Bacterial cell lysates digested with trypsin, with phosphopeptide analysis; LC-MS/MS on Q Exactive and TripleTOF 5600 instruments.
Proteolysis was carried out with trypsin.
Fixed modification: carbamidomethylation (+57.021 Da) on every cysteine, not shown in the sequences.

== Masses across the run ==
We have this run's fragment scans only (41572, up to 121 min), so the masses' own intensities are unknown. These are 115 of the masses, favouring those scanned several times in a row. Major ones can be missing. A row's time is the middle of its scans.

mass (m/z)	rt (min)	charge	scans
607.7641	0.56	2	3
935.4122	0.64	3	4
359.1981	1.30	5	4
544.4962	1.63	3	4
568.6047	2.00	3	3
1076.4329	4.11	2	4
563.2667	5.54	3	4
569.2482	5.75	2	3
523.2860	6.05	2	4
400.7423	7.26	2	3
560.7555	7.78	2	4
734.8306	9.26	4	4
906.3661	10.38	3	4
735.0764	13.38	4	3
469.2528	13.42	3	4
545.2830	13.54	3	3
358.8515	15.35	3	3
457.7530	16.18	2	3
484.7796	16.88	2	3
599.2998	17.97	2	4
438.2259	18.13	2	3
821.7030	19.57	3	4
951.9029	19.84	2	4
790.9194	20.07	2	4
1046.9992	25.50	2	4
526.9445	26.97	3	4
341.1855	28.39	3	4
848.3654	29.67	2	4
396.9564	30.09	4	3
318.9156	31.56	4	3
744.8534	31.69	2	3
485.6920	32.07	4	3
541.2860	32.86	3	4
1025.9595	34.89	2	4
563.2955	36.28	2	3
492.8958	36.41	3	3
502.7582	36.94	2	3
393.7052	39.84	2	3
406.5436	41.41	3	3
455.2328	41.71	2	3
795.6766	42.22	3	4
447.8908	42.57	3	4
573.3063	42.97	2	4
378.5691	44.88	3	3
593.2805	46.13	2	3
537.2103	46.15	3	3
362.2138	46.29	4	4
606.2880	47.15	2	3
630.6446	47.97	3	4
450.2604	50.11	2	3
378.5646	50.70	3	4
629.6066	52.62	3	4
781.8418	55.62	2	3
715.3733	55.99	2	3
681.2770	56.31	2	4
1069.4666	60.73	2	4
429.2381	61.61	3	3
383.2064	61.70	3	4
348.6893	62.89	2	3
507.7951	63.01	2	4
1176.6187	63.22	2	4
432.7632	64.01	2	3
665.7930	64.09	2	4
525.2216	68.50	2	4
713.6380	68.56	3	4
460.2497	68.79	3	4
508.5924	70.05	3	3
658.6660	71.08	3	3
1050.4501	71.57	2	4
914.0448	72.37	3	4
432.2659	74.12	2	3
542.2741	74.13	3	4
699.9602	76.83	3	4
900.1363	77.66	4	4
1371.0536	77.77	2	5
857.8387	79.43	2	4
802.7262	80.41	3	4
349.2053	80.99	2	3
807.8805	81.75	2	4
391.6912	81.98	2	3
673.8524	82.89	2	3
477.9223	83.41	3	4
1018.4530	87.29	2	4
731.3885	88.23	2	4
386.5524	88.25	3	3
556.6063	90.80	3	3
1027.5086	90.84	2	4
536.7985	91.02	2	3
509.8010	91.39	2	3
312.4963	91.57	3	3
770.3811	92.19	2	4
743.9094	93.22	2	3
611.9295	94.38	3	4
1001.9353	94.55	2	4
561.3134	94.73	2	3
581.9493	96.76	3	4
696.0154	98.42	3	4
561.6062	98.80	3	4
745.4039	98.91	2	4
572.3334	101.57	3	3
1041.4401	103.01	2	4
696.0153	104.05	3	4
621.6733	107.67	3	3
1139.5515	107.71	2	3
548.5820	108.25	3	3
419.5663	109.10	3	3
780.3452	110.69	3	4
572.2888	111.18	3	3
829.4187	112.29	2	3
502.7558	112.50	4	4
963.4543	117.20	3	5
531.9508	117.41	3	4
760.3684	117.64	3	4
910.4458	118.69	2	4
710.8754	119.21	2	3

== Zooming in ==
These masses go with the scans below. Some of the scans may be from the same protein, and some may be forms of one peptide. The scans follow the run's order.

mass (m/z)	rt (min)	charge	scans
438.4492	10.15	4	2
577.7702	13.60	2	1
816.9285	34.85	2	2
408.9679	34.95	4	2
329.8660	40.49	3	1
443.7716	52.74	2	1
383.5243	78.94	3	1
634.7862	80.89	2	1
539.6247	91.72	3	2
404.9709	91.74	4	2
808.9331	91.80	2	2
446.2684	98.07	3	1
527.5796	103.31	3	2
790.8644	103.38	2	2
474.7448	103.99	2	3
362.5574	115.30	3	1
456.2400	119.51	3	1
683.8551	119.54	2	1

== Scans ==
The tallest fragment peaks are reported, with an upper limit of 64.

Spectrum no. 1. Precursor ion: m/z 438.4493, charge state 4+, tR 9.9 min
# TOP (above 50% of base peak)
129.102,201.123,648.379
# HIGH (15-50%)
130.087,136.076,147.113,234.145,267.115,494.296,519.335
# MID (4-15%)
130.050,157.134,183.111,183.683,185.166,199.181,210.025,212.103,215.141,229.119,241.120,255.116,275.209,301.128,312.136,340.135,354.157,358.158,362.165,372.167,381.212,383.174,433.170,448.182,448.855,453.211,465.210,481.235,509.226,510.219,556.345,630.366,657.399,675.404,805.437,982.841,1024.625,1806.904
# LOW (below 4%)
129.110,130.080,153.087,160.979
Candidate: unassigned

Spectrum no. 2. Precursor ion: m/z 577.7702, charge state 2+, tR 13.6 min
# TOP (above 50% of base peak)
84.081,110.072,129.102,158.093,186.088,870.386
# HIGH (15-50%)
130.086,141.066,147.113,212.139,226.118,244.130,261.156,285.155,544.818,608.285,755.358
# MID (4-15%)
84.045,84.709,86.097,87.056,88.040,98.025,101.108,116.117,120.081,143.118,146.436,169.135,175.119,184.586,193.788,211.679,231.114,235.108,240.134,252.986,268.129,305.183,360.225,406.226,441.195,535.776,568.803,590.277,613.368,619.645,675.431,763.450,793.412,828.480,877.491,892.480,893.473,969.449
Candidate: NAVDFSDTSAK
ID confidence: very high
Not ruled out: none
From: HlyC/CorC family transporter (F7218_03005, A0A7K1P066)
Peak identities:
* 84.081 = immonium K-NH3
* 87.056 = a1
* 88.040 = immonium D
* 101.108 = immonium K
* 120.081 = immonium F
* 129.102 = y1-H2O
* 130.086 = y1-NH3
* 147.113 = y1
* 158.093 = a2
* 186.088 = b2
* 235.108 = int FS
* 268.129 = b3-NH3
* 285.155 = b3
* 305.183 = y3
* 406.226 = y4
* 590.277 = y6-H2O
* 608.285 = y6
* 755.358 = y7
* 870.386 = y8
* 969.449 = y9

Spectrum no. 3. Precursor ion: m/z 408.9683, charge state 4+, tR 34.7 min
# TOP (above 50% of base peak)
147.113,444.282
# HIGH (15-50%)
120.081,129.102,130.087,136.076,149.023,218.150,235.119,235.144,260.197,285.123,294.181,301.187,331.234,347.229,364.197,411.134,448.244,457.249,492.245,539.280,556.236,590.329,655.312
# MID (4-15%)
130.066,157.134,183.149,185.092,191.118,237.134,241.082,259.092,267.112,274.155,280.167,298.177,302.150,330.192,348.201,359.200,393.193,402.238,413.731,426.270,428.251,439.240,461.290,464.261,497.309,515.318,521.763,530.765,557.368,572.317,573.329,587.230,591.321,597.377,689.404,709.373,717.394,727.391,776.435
Candidate: HPLLEHVSM[+15.9949]QNALK
ID confidence: very high
Not ruled out: none
From: Polyamine aminopropyltransferase (speE, O25503)
Peak identities:
* 129.102 = y1-H2O
* 130.087 = y1-NH3
* 147.113 = y1
* 235.119 = b2
* 260.197 = y2
* 330.192 = b3-H2O
* 331.234 = y3
* 348.201 = b3
* 364.197 = b6^2+
* 413.731 = b7^2+
* 428.251 = y4-NH3
* 448.244 = b8-H2O^2+
* 457.249 = b8^2+
* 461.290 = b4
* 521.763 = b9-H2O^2+
* 530.765 = b9^2+
* 572.317 = b5-H2O
* 590.329 = b5
* 709.373 = b6-H2O
* 727.391 = b6

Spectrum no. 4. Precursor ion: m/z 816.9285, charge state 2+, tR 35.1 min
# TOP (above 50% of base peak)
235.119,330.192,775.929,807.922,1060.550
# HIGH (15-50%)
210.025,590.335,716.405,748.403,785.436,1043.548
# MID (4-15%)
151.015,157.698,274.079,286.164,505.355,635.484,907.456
Candidate: HPLLEHVSM[+15.9949]QNALK
ID confidence: low
Not ruled out: none
From: Polyamine aminopropyltransferase (speE, O25503), if the peptide is right
Peak identities:
* 235.119 = b2
* 330.192 = b3-H2O
* 590.335 = b5
* 716.405 = y13-CH4SO^2+
* 748.403 = y13^2+
* 807.922 = prec-H2O^2+
* 1043.548 = y9

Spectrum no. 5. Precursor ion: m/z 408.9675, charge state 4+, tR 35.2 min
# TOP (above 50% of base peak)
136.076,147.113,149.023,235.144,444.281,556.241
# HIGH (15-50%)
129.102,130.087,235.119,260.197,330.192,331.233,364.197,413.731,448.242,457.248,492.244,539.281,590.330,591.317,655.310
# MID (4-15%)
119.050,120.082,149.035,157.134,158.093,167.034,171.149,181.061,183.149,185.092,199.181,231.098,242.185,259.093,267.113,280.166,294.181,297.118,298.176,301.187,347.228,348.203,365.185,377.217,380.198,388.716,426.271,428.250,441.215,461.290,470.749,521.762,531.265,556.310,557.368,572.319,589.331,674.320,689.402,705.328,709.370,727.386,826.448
The same precursor as scan 3. The peaks in common include that scan's b5, b6, b6^2+, b7^2+, b8^2+, y1, y2 and y3.
Candidate: HPLLEHVSM[+15.9949]QNALK
ID confidence: very high
Not ruled out: none
From: Polyamine aminopropyltransferase (speE, O25503)
Peak identities:
* 129.102 = y1-H2O
* 130.087 = y1-NH3
* 147.113 = y1
* 235.119 = b2
* 242.185 = y2-H2O
* 260.197 = y2
* 330.192 = b3-H2O
* 331.233 = y3
* 348.203 = b3
* 364.197 = b6^2+
* 413.731 = b7^2+
* 428.250 = y4-NH3
* 448.242 = b8-H2O^2+
* 457.248 = b8^2+
* 461.290 = b4
* 521.762 = b9-H2O^2+
* 556.310 = y5-NH3
* 572.319 = b5-H2O
* 590.330 = b5
* 689.402 = int PLLEHV
* 709.370 = b6-H2O
* 727.386 = b6
* 826.448 = b7

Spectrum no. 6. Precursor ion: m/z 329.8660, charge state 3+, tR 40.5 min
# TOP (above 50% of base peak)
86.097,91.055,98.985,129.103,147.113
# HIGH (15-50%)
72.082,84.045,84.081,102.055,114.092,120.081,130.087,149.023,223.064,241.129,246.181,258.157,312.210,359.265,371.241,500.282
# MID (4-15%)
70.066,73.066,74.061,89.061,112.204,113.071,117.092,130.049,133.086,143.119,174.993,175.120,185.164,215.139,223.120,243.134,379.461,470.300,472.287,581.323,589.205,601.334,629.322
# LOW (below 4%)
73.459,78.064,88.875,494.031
Candidate: TRLEELVK
ID confidence: very high
Not ruled out: none
From: HlyC/CorC family transporter (F7218_03005, A0A7K1P066)
Peak identities:
* 72.082 = immonium V
* 74.061 = y1^2+
* 84.045 = immonium E-H2O
* 84.081 = immonium K-NH3
* 86.097 = immonium L/I
* 102.055 = immonium E
* 129.103 = y1-H2O
* 130.087 = y1-NH3
* 147.113 = y1
* 215.139 = int LE-CO
* 241.129 = b2-NH3
* 243.134 = int LE
* 246.181 = y2
* 258.157 = b2
* 359.265 = y3
* 371.241 = b3
* 470.300 = y4-H2O
* 472.287 = a4
* 500.282 = b4
* 601.334 = a5
* 629.322 = b5

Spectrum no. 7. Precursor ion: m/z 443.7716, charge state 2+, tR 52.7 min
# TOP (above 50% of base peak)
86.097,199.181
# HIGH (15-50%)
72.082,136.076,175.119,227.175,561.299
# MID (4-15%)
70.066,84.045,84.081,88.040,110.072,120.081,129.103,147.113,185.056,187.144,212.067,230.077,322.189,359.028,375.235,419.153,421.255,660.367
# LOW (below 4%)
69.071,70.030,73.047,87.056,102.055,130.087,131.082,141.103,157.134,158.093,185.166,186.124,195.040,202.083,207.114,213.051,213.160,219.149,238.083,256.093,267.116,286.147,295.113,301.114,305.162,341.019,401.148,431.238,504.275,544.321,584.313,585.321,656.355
Candidate: IIVGESLR
ID confidence: very high
Not ruled out: none
From: HlyC/CorC family transporter (F7218_03005, A0A7K1P066)
Peak identities:
* 72.082 = immonium V
* 84.045 = immonium E-H2O
* 86.097 = immonium L/I
* 102.055 = immonium E
* 158.093 = y1-NH3
* 175.119 = y1
* 185.166 = int IV-CO
* 199.181 = a2
* 213.160 = int IV
* 227.175 = b2
* 375.235 = y3
* 504.275 = y4
* 561.299 = y5
* 660.367 = y6

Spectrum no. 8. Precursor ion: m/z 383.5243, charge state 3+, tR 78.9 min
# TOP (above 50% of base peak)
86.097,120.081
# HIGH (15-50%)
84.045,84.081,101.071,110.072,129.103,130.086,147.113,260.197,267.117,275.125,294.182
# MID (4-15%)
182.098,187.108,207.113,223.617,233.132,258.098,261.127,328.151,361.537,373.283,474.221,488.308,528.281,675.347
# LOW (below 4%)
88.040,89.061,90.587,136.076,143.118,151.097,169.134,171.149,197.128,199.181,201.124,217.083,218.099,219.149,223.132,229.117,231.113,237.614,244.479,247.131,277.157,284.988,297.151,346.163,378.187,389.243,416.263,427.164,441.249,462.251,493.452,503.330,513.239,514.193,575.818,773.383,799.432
Candidate: HHAQFSFFK
ID confidence: very high
Not ruled out: none
From: SAM-dependent methyltransferase (NCTC13094_01126, A0A377RVJ2)
Peak identities:
* 84.045 = immonium Q-NH3
* 84.081 = immonium K-NH3
* 101.071 = immonium Q
* 110.072 = immonium H
* 120.081 = immonium F
* 129.103 = y1-H2O
* 130.086 = y1-NH3
* 147.113 = y1
* 237.614 = b4^2+
* 247.131 = a2
* 275.125 = b2
* 277.157 = y2-NH3
* 294.182 = y2
* 328.151 = b3-H2O
* 346.163 = b3
* 441.249 = y3
* 474.221 = b4
* 528.281 = y4
* 675.347 = y5

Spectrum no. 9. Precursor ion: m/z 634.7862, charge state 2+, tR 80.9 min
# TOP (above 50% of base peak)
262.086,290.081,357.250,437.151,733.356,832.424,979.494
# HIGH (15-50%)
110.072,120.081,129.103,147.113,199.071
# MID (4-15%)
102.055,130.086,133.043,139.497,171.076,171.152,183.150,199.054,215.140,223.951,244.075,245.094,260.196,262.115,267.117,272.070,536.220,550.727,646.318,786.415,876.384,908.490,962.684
Candidate: CEFVSCEPLK
ID confidence: very high
Not ruled out: none
From: SAM-dependent methyltransferase (NCTC13094_01126, A0A377RVJ2)
Peak identities:
* 102.055 = immonium E
* 120.081 = immonium F
* 129.103 = y1-H2O
* 130.086 = y1-NH3
* 133.043 = a1
* 147.113 = y1
* 260.196 = y2
* 262.086 = a2
* 272.070 = b2-H2O
* 290.081 = b2
* 357.250 = y3
* 437.151 = b3
* 536.220 = b4
* 646.318 = y5
* 733.356 = y6
* 832.424 = y7
* 979.494 = y8

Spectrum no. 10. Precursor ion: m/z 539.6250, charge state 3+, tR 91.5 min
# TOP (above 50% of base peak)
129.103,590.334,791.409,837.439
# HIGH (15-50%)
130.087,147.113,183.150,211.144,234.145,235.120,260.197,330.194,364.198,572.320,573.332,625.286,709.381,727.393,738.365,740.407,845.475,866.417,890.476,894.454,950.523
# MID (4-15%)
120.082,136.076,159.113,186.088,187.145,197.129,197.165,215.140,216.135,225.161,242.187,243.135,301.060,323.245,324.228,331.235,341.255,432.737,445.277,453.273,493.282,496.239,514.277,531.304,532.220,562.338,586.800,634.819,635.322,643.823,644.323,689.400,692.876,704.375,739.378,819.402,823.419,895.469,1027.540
Against scan 5, the neutral mass is about 15.99 Da lighter. The peaks in common include that scan's b2, b5, b6, b6^2+, y1, y2 and y3.
Candidate: HPLLEHVSMQNALK
ID confidence: very high
Not ruled out: none
From: Polyamine aminopropyltransferase (speE, O25503)
Peak identities:
* 129.103 = y1-H2O
* 130.087 = y1-NH3
* 147.113 = y1
* 183.150 = int PL-CO
* 186.088 = int NA
* 211.144 = int PL
* 215.140 = int LE-CO
* 235.120 = b2
* 243.135 = int LE
* 260.197 = y2
* 324.228 = int PLL
* 330.194 = b3-H2O
* 331.235 = y3
* 364.198 = b6^2+
* 445.277 = y4
* 453.273 = int PLLE
* 493.282 = int LLEH
* 514.277 = y9^2+
* 562.338 = a5
* 572.320 = b5-H2O
* 573.332 = y5
* 586.800 = b10^2+
* 590.334 = b5
* 634.819 = b11-H2O^2+
* 643.823 = b11^2+
* 644.323 = b11^2+ iso1
* 689.400 = int PLLEHV
* 704.375 = y6
* 709.381 = b6-H2O
* 727.393 = b6
* 740.407 = y13^2+
* 791.409 = y7
* 890.476 = y8
* 895.469 = b8-H2O
* 1027.540 = y9
Apparently also in the isolation window: KLVIEFDSK, charge 2, m/z 539.81; its peaks: y2 234.145, b2 242.187, b3 341.255, y4 496.239, y5 625.286, y6 738.365, y7 837.439, b7 845.475, y8 950.523

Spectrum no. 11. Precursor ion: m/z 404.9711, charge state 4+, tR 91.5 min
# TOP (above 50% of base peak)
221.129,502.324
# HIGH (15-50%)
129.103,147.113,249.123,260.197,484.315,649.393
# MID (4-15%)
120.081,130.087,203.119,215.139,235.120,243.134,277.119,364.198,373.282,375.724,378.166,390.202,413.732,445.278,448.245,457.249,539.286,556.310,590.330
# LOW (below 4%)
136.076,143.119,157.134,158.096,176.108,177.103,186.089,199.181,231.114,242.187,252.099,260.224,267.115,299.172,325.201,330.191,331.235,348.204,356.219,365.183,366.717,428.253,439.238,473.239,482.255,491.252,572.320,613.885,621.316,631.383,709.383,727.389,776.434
The same neutral mass as scan 10, in a different charge state and at about the same time. Recurring here: scan 10's b2, b5, b6, b6^2+, y1, y2, y3 and y4.
Candidate: HPLLEHVSMQNALK
ID confidence: very high
Not ruled out: none
From: Polyamine aminopropyltransferase (speE, O25503)
Peak identities:
* 129.103 = y1-H2O
* 130.087 = y1-NH3
* 147.113 = y1
* 235.120 = b2
* 242.187 = y2-H2O
* 243.134 = b6^3+
* 260.197 = y2
* 299.172 = int NAL
* 330.191 = b3-H2O
* 331.235 = y3
* 348.204 = b3
* 356.219 = int LLE
* 364.198 = b6^2+
* 413.732 = b7^2+
* 428.253 = y4-NH3
* 445.278 = y4
* 448.245 = b8-H2O^2+
* 457.249 = b8^2+
* 556.310 = y5-NH3
* 572.320 = b5-H2O
* 590.330 = b5
* 709.383 = b6-H2O
* 727.389 = b6

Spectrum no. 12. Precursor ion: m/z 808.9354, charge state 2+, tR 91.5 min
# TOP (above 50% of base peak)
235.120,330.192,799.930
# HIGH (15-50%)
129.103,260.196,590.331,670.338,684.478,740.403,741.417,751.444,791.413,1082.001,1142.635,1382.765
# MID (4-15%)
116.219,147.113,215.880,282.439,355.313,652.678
The same neutral mass as scan 11, in a different charge state and at about the same time. Recurring here: that scan's b2, b5, y1 and y2.
Candidate: HPLLEHVSMQNALK
ID confidence: high
Not ruled out: none
From: Polyamine aminopropyltransferase (speE, O25503)
Peak identities:
* 129.103 = y1-H2O
* 147.113 = y1
* 235.120 = b2
* 260.196 = y2
* 330.192 = b3-H2O
* 590.331 = b5
* 670.338 = b12-H2O^2+
* 740.403 = y13^2+
* 791.413 = y7
* 799.930 = prec-H2O^2+
* 1382.765 = y12

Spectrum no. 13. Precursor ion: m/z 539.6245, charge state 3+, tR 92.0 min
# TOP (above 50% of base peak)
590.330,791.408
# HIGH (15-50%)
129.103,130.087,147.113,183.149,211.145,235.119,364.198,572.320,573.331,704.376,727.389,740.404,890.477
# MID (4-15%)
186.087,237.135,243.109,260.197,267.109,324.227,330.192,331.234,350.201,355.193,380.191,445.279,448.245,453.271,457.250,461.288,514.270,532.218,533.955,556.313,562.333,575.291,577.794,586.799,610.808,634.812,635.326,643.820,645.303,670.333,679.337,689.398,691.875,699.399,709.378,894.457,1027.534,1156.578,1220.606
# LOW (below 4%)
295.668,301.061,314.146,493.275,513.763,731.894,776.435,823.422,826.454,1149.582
Same precursor as scan 10. Recurring here: that scan's y4, y5, y6, y7, y8, y9, y9^2+ and y13^2+.
Candidate: HPLLEHVSMQNALK
ID confidence: very high
Not ruled out: none
From: Polyamine aminopropyltransferase (speE, O25503)
Peak identities:
* 129.103 = y1-H2O
* 130.087 = y1-NH3
* 147.113 = y1
* 183.149 = int PL-CO
* 186.087 = int NA
* 211.145 = int PL
* 235.119 = b2
* 237.135 = int HV
* 243.109 = int QN
* 260.197 = y2
* 267.109 = int EH
* 295.668 = b5^2+
* 314.146 = int QNA
* 324.227 = int PLL
* 330.192 = b3-H2O
* 331.234 = y3
* 355.193 = b6-H2O^2+
* 364.198 = b6^2+
* 380.191 = int LEH
* 445.279 = y4
* 448.245 = b8-H2O^2+
* 453.271 = int PLLE
* 457.250 = b8^2+
* 461.288 = b4
* 493.275 = int LLEH
* 513.763 = b9-H2O^2+
* 514.270 = y9^2+
* 556.313 = y5-NH3
* 562.333 = a5
* 572.320 = b5-H2O
* 573.331 = y5
* 577.794 = b10-H2O^2+
* 586.799 = b10^2+
* 590.330 = b5
* 634.812 = b11-H2O^2+
* 643.820 = b11^2+
* 670.333 = b12-H2O^2+
* 679.337 = b12^2+
* 689.398 = int PLLEHV
* 691.875 = y12^2+
* 699.399 = a6
* 704.376 = y6
* 709.378 = b6-H2O
* 727.389 = b6
* 731.894 = y13-NH3^2+
* 740.404 = y13^2+
* 791.408 = y7
* 826.454 = b7
* 890.477 = y8
* 1027.534 = y9
* 1156.578 = y10

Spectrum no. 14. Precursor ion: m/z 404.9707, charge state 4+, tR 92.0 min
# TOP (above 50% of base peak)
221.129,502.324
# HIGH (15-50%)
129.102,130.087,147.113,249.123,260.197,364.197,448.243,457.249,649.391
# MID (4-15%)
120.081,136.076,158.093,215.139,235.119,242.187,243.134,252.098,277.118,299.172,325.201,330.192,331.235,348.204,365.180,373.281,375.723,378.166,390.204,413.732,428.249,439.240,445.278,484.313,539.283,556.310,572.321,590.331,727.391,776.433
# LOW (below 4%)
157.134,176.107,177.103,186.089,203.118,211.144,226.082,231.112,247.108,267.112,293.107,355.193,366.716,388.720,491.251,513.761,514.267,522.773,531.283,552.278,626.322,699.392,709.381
Same neutral mass as scan 10, at another charge. The peaks in common include scan 10's b5, b6, b6^2+, y1, y2, y3, y4 and y9^2+.
Candidate: HPLLEHVSMQNALK
ID confidence: very high
Not ruled out: none
From: Polyamine aminopropyltransferase (speE, O25503)
Peak identities:
* 129.102 = y1-H2O
* 130.087 = y1-NH3
* 147.113 = y1
* 158.093 = int NA-CO
* 186.089 = int NA
* 211.144 = int PL
* 235.119 = b2
* 242.187 = y2-H2O
* 243.134 = b6^3+
* 260.197 = y2
* 299.172 = int NAL
* 330.192 = b3-H2O
* 331.235 = y3
* 348.204 = b3
* 355.193 = b6-H2O^2+
* 364.197 = b6^2+
* 413.732 = b7^2+
* 428.249 = y4-NH3
* 445.278 = y4
* 448.243 = b8-H2O^2+
* 457.249 = b8^2+
* 513.761 = b9-H2O^2+
* 514.267 = y9^2+
* 522.773 = b9^2+
* 556.310 = y5-NH3
* 572.321 = b5-H2O
* 590.331 = b5
* 699.392 = a6
* 709.381 = b6-H2O
* 727.391 = b6

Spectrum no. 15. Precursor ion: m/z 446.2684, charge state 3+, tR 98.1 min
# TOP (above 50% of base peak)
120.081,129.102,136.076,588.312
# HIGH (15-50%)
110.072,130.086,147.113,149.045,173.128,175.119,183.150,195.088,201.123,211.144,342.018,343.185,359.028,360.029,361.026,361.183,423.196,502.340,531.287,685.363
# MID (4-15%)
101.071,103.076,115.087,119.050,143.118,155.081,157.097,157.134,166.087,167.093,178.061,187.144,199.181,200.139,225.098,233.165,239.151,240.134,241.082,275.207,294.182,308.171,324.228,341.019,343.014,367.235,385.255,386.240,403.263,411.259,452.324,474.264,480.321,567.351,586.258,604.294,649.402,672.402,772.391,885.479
Candidate: IKPLISPGGLGER
ID confidence: very high
Not ruled out: none
From: SAM-dependent methyltransferase (NCTC13094_01126, A0A377RVJ2)
Peak identities:
* 175.119 = y1
* 324.228 = int PLI
* 343.185 = y7^2+
* 361.183 = y3
* 411.259 = int PLIS
* 452.324 = b4
* 474.264 = y4
* 531.287 = y5
* 588.312 = y6
* 685.363 = y7
* 772.391 = y8
* 885.479 = y9

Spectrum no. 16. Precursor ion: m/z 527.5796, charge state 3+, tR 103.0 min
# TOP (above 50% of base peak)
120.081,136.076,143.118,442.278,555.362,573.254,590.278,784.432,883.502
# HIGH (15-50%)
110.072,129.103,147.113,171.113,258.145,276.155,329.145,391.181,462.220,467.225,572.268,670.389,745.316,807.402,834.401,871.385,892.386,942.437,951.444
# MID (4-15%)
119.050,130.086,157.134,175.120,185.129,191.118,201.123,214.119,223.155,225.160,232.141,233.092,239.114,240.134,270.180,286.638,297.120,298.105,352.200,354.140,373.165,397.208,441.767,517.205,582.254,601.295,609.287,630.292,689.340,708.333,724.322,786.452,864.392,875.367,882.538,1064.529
Candidate: YDTHIDFVQADEK
ID confidence: very high
Not ruled out: none
From: Polyamine aminopropyltransferase (speE, O25503)
Peak identities:
* 110.072 = immonium H
* 120.081 = immonium F
* 129.103 = y1-H2O
* 130.086 = y1-NH3
* 136.076 = immonium Y
* 147.113 = y1
* 239.114 = int TH
* 258.145 = y2-H2O
* 276.155 = y2
* 286.638 = y5-H2O^2+
* 352.200 = int THI
* 354.140 = int DTH
* 373.165 = b6^2+
* 391.181 = y3
* 462.220 = y4
* 467.225 = y8-H2O^2+
* 517.205 = b4
* 572.268 = y5-H2O
* 573.254 = y5-NH3
* 590.278 = y5
* 601.295 = y10^2+
* 630.292 = b5
* 745.316 = b6
* 864.392 = a7
* 892.386 = b7
* 951.444 = y8
* 1064.529 = y9

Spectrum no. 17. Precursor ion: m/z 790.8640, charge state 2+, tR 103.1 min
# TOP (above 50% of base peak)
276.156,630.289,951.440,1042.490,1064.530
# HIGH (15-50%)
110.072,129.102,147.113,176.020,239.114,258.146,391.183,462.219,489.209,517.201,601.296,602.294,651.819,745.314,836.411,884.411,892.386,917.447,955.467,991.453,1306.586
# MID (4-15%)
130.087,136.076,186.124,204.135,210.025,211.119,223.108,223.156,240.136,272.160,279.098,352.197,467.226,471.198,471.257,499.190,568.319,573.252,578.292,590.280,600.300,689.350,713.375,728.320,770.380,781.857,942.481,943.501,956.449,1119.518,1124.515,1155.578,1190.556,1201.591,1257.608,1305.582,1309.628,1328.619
The same neutral mass as scan 16, in a different charge state and at about the same time. Recurring here: scan 16's y1, y2, y3, y4, y5, y8, y9 and y10^2+.
Candidate: YDTHIDFVQADEK
ID confidence: very high
Not ruled out: none
From: Polyamine aminopropyltransferase (speE, O25503)
Peak identities:
* 110.072 = immonium H
* 129.102 = y1-H2O
* 130.087 = y1-NH3
* 136.076 = immonium Y
* 147.113 = y1
* 211.119 = int TH-CO
* 239.114 = int TH
* 258.146 = y2-H2O
* 276.156 = y2
* 279.098 = b2
* 352.197 = int THI
* 391.183 = y3
* 462.219 = y4
* 467.226 = y8-H2O^2+
* 489.209 = a4
* 499.190 = b4-H2O
* 517.201 = b4
* 573.252 = y5-NH3
* 590.280 = y5
* 601.296 = y10^2+
* 602.294 = a5
* 630.289 = b5
* 651.819 = y11^2+
* 689.350 = y6
* 745.314 = b6
* 781.857 = prec-H2O^2+
* 836.411 = y7
* 892.386 = b7
* 951.440 = y8
* 991.453 = b8
* 1064.530 = y9
* 1119.518 = b9
* 1190.556 = b10
* 1201.591 = y10
* 1305.582 = b11
Apparently also in the isolation window: VGGKEEITQVATISANSDHNIGK, charge 3, m/z 790.08; its peaks: y2 204.135, b5 471.257, y5 568.319, b6 600.300, y7 770.380, y9 955.467, y10 1042.490, y11 1155.578

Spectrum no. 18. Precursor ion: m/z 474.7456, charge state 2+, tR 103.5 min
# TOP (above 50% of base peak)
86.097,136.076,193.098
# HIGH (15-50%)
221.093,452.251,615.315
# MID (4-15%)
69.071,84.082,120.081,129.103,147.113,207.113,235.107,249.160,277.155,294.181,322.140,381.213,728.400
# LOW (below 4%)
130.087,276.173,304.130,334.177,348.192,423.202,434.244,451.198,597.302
Candidate: GYIYASFK
ID confidence: very high
Not ruled out: none
From: Polyamine aminopropyltransferase (speE, O25503)
Peak identities:
* 84.082 = immonium K-NH3
* 86.097 = immonium L/I
* 120.081 = immonium F
* 129.103 = y1-H2O
* 130.087 = y1-NH3
* 136.076 = immonium Y
* 147.113 = y1
* 193.098 = a2
* 207.113 = int YA-CO
* 221.093 = b2
* 235.107 = int YA
* 276.173 = y2-H2O
* 277.155 = y2-NH3
* 294.181 = y2
* 304.130 = int YAS-H2O
* 322.140 = int YAS
* 334.177 = b3
* 348.192 = int IYA
* 381.213 = y3
* 434.244 = y4-H2O
* 452.251 = y4
* 597.302 = y5-H2O
* 615.315 = y5
* 728.400 = y6

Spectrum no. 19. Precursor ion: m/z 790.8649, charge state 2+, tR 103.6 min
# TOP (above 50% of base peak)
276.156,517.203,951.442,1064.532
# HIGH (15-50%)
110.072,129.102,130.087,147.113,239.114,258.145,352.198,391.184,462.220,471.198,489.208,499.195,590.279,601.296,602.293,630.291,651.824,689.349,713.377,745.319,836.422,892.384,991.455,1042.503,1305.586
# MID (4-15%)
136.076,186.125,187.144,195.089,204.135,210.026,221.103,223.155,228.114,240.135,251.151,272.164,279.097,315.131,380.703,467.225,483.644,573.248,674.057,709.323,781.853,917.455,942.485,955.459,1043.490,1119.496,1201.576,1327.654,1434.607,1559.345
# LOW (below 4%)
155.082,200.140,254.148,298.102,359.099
The same neutral mass as scan 16, at another charge. Recurring here: that scan's y1, y2, y3, y4, y5, y8, y9 and y10^2+.
Candidate: YDTHIDFVQADEK
ID confidence: very high
Not ruled out: none
From: Polyamine aminopropyltransferase (speE, O25503)
Peak identities:
* 110.072 = immonium H
* 129.102 = y1-H2O
* 130.087 = y1-NH3
* 136.076 = immonium Y
* 147.113 = y1
* 221.103 = int TH-H2O
* 223.155 = int HI-CO
* 239.114 = int TH
* 251.151 = int HI
* 258.145 = y2-H2O
* 276.156 = y2
* 279.097 = b2
* 315.131 = int QAD
* 352.198 = int THI
* 391.184 = y3
* 462.220 = y4
* 467.225 = y8-H2O^2+
* 489.208 = a4
* 499.195 = b4-H2O
* 517.203 = b4
* 573.248 = y5-NH3
* 590.279 = y5
* 601.296 = y10^2+
* 602.293 = a5
* 630.291 = b5
* 651.824 = y11^2+
* 689.349 = y6
* 709.323 = y12^2+
* 745.319 = b6
* 781.853 = prec-H2O^2+
* 836.422 = y7
* 892.384 = b7
* 951.442 = y8
* 991.455 = b8
* 1064.532 = y9
* 1119.496 = b9
* 1201.576 = y10
* 1305.586 = b11
* 1434.607 = b12

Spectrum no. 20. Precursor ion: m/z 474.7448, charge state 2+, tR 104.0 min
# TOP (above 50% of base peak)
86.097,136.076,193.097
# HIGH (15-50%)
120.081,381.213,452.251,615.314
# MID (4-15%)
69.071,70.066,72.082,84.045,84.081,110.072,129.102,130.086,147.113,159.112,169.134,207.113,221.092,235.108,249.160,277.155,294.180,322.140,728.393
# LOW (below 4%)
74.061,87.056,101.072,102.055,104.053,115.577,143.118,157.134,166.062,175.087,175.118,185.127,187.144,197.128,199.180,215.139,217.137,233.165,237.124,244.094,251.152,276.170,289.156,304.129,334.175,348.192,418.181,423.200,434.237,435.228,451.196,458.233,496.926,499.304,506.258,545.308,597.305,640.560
The same precursor as scan 18. Shared peaks include scan 18's b2, b3, y1, y2, y3, y4, y5 and y6.
Candidate: GYIYASFK
ID confidence: very high
Not ruled out: none
From: Polyamine aminopropyltransferase (speE, O25503)
Peak identities:
* 84.081 = immonium K-NH3
* 86.097 = immonium L/I
* 120.081 = immonium F
* 129.102 = y1-H2O
* 130.086 = y1-NH3
* 136.076 = immonium Y
* 147.113 = y1
* 193.097 = a2
* 207.113 = int YA-CO
* 221.092 = b2
* 235.108 = int YA
* 276.170 = y2-H2O
* 277.155 = y2-NH3
* 294.180 = y2
* 304.129 = int YAS-H2O
* 322.140 = int YAS
* 334.175 = b3
* 348.192 = int IYA
* 381.213 = y3
* 434.237 = y4-H2O
* 435.228 = y4-NH3
* 452.251 = y4
* 597.305 = y5-H2O
* 615.314 = y5
* 728.393 = y6

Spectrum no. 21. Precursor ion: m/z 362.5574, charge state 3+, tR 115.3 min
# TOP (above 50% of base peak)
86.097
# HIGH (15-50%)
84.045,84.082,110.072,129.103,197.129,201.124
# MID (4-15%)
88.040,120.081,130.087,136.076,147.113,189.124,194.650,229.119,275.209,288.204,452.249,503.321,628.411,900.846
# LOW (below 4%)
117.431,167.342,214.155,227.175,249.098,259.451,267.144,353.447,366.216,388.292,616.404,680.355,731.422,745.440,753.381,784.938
Candidate: QLLDLDIKK
ID confidence: very high
Not ruled out: none
From: Polyamine aminopropyltransferase (speE, O25503)
Peak identities:
* 84.045 = immonium Q-NH3
* 84.082 = immonium K-NH3
* 86.097 = immonium L/I
* 88.040 = immonium D
* 129.103 = y1-H2O
* 130.087 = y1-NH3
* 147.113 = y1
* 194.650 = y3^2+
* 201.124 = int LD-CO
* 214.155 = a2
* 227.175 = int LL
* 229.119 = int LD
* 275.209 = y2
* 366.216 = y6^2+
* 388.292 = y3
* 452.249 = b4-H2O
* 503.321 = y4
* 616.404 = y5
* 680.355 = b6-H2O
* 731.422 = y6

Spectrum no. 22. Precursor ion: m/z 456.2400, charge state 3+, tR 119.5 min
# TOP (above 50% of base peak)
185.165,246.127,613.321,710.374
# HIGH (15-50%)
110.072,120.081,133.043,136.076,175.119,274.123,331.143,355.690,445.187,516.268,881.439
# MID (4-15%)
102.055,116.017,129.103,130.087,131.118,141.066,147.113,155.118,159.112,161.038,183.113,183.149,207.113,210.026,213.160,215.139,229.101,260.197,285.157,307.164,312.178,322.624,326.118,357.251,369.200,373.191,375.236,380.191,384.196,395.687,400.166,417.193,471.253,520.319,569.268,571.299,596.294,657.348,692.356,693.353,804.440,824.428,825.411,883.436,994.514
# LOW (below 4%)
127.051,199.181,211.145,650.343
Candidate: VICLGNPPFGHR
ID confidence: very high
Not ruled out: none
From: SAM-dependent methyltransferase (B0X56_06810, A0ABD6QVW5)
Peak identities:
* 110.072 = immonium H
* 120.081 = immonium F
* 133.043 = immonium C(cam)
* 175.119 = y1
* 185.165 = a2
* 213.160 = b2
* 246.127 = int IC-CO
* 274.123 = int IC
* 285.157 = int LGN
* 307.164 = y5^2+
* 312.178 = y2
* 331.143 = int CLG
* 355.690 = y6^2+
* 369.200 = y3
* 373.191 = b3
* 445.187 = int CLGN
* 516.268 = y4
* 569.268 = y10-NH3^2+
* 596.294 = y5-NH3
* 613.321 = y5
* 693.353 = y6-NH3
* 710.374 = y6
* 881.439 = y8
* 994.514 = y9

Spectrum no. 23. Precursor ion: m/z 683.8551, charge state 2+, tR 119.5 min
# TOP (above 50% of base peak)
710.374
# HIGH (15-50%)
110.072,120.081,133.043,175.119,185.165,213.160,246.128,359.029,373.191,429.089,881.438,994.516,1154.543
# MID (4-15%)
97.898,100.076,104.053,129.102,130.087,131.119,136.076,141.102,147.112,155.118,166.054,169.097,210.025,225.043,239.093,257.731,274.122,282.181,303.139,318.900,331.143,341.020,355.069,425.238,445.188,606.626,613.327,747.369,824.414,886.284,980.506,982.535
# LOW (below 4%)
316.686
Same neutral mass as scan 22, at another charge and at about the same time. The peaks in common include scan 22's b2, b3, y1, y5, y6, y8 and y9.
Candidate: VICLGNPPFGHR
ID confidence: very high
Not ruled out: none
From: SAM-dependent methyltransferase (B0X56_06810, A0ABD6QVW5)
Peak identities:
* 110.072 = immonium H
* 120.081 = immonium F
* 133.043 = immonium C(cam)
* 175.119 = y1
* 185.165 = a2
* 213.160 = b2
* 246.128 = int IC-CO
* 274.122 = int IC
* 331.143 = int CLG
* 373.191 = b3
* 445.188 = int CLGN
* 613.327 = y5
* 710.374 = y6
* 824.414 = y7
* 881.438 = y8
* 980.506 = b9-H2O
* 994.516 = y9
* 1154.543 = y10

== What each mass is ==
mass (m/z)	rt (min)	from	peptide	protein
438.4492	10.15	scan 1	unknown	-
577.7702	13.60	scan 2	NAVDFSDTSAK	HlyC/CorC family transporter (A0A7K1P066)
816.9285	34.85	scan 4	HPLLEHVSM[+15.9949]QNALK (uncertain)	speE, if the peptide is right
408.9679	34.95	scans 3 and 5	HPLLEHVSM[+15.9949]QNALK	speE
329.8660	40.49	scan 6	TRLEELVK	HlyC/CorC family transporter (A0A7K1P066)
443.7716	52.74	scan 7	IIVGESLR	HlyC/CorC family transporter (A0A7K1P066)
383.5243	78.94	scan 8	HHAQFSFFK	SAM-dependent methyltransferase (A0A377RVJ2)
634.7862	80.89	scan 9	CEFVSCEPLK	SAM-dependent methyltransferase (A0A377RVJ2)
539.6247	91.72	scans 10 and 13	HPLLEHVSMQNALK	speE
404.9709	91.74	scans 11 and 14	HPLLEHVSMQNALK	speE
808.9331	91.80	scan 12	HPLLEHVSMQNALK	speE
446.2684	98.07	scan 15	IKPLISPGGLGER	SAM-dependent methyltransferase (A0A377RVJ2)
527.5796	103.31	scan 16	YDTHIDFVQADEK	speE
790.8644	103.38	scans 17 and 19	YDTHIDFVQADEK	speE
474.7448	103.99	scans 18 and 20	GYIYASFK	speE
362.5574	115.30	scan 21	QLLDLDIKK	speE
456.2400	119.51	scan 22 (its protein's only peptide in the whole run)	VICLGNPPFGHR	SAM-dependent methyltransferase (A0ABD6QVW5) (rests on one peptide)
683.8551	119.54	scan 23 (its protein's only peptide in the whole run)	VICLGNPPFGHR	SAM-dependent methyltransferase (A0ABD6QVW5) (rests on one peptide)

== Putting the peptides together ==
- Scans 2, 6 and 7: 3 peptides of HlyC/CorC family transporter (F7218_03005, A0A7K1P066). These scans cover residues 44-51, 199-206 and 220-230 of its 449 residues.
- Scans 3, 5, 10, 11, 12, 13, 14, 16, 17, 18, 19, 20 and 21: 4 peptides of Polyamine aminopropyltransferase (speE, O25503). These scans cover residues 93-105, 131-139, 173-186 and 209-216 of its 262 residues. Scan 4 may belong here too.
- Scans 8, 9 and 15: 3 peptides of SAM-dependent methyltransferase (NCTC13094_01126, A0A377RVJ2). These scans cover residues 112-121, 290-298 and 332-344 of its 356 residues.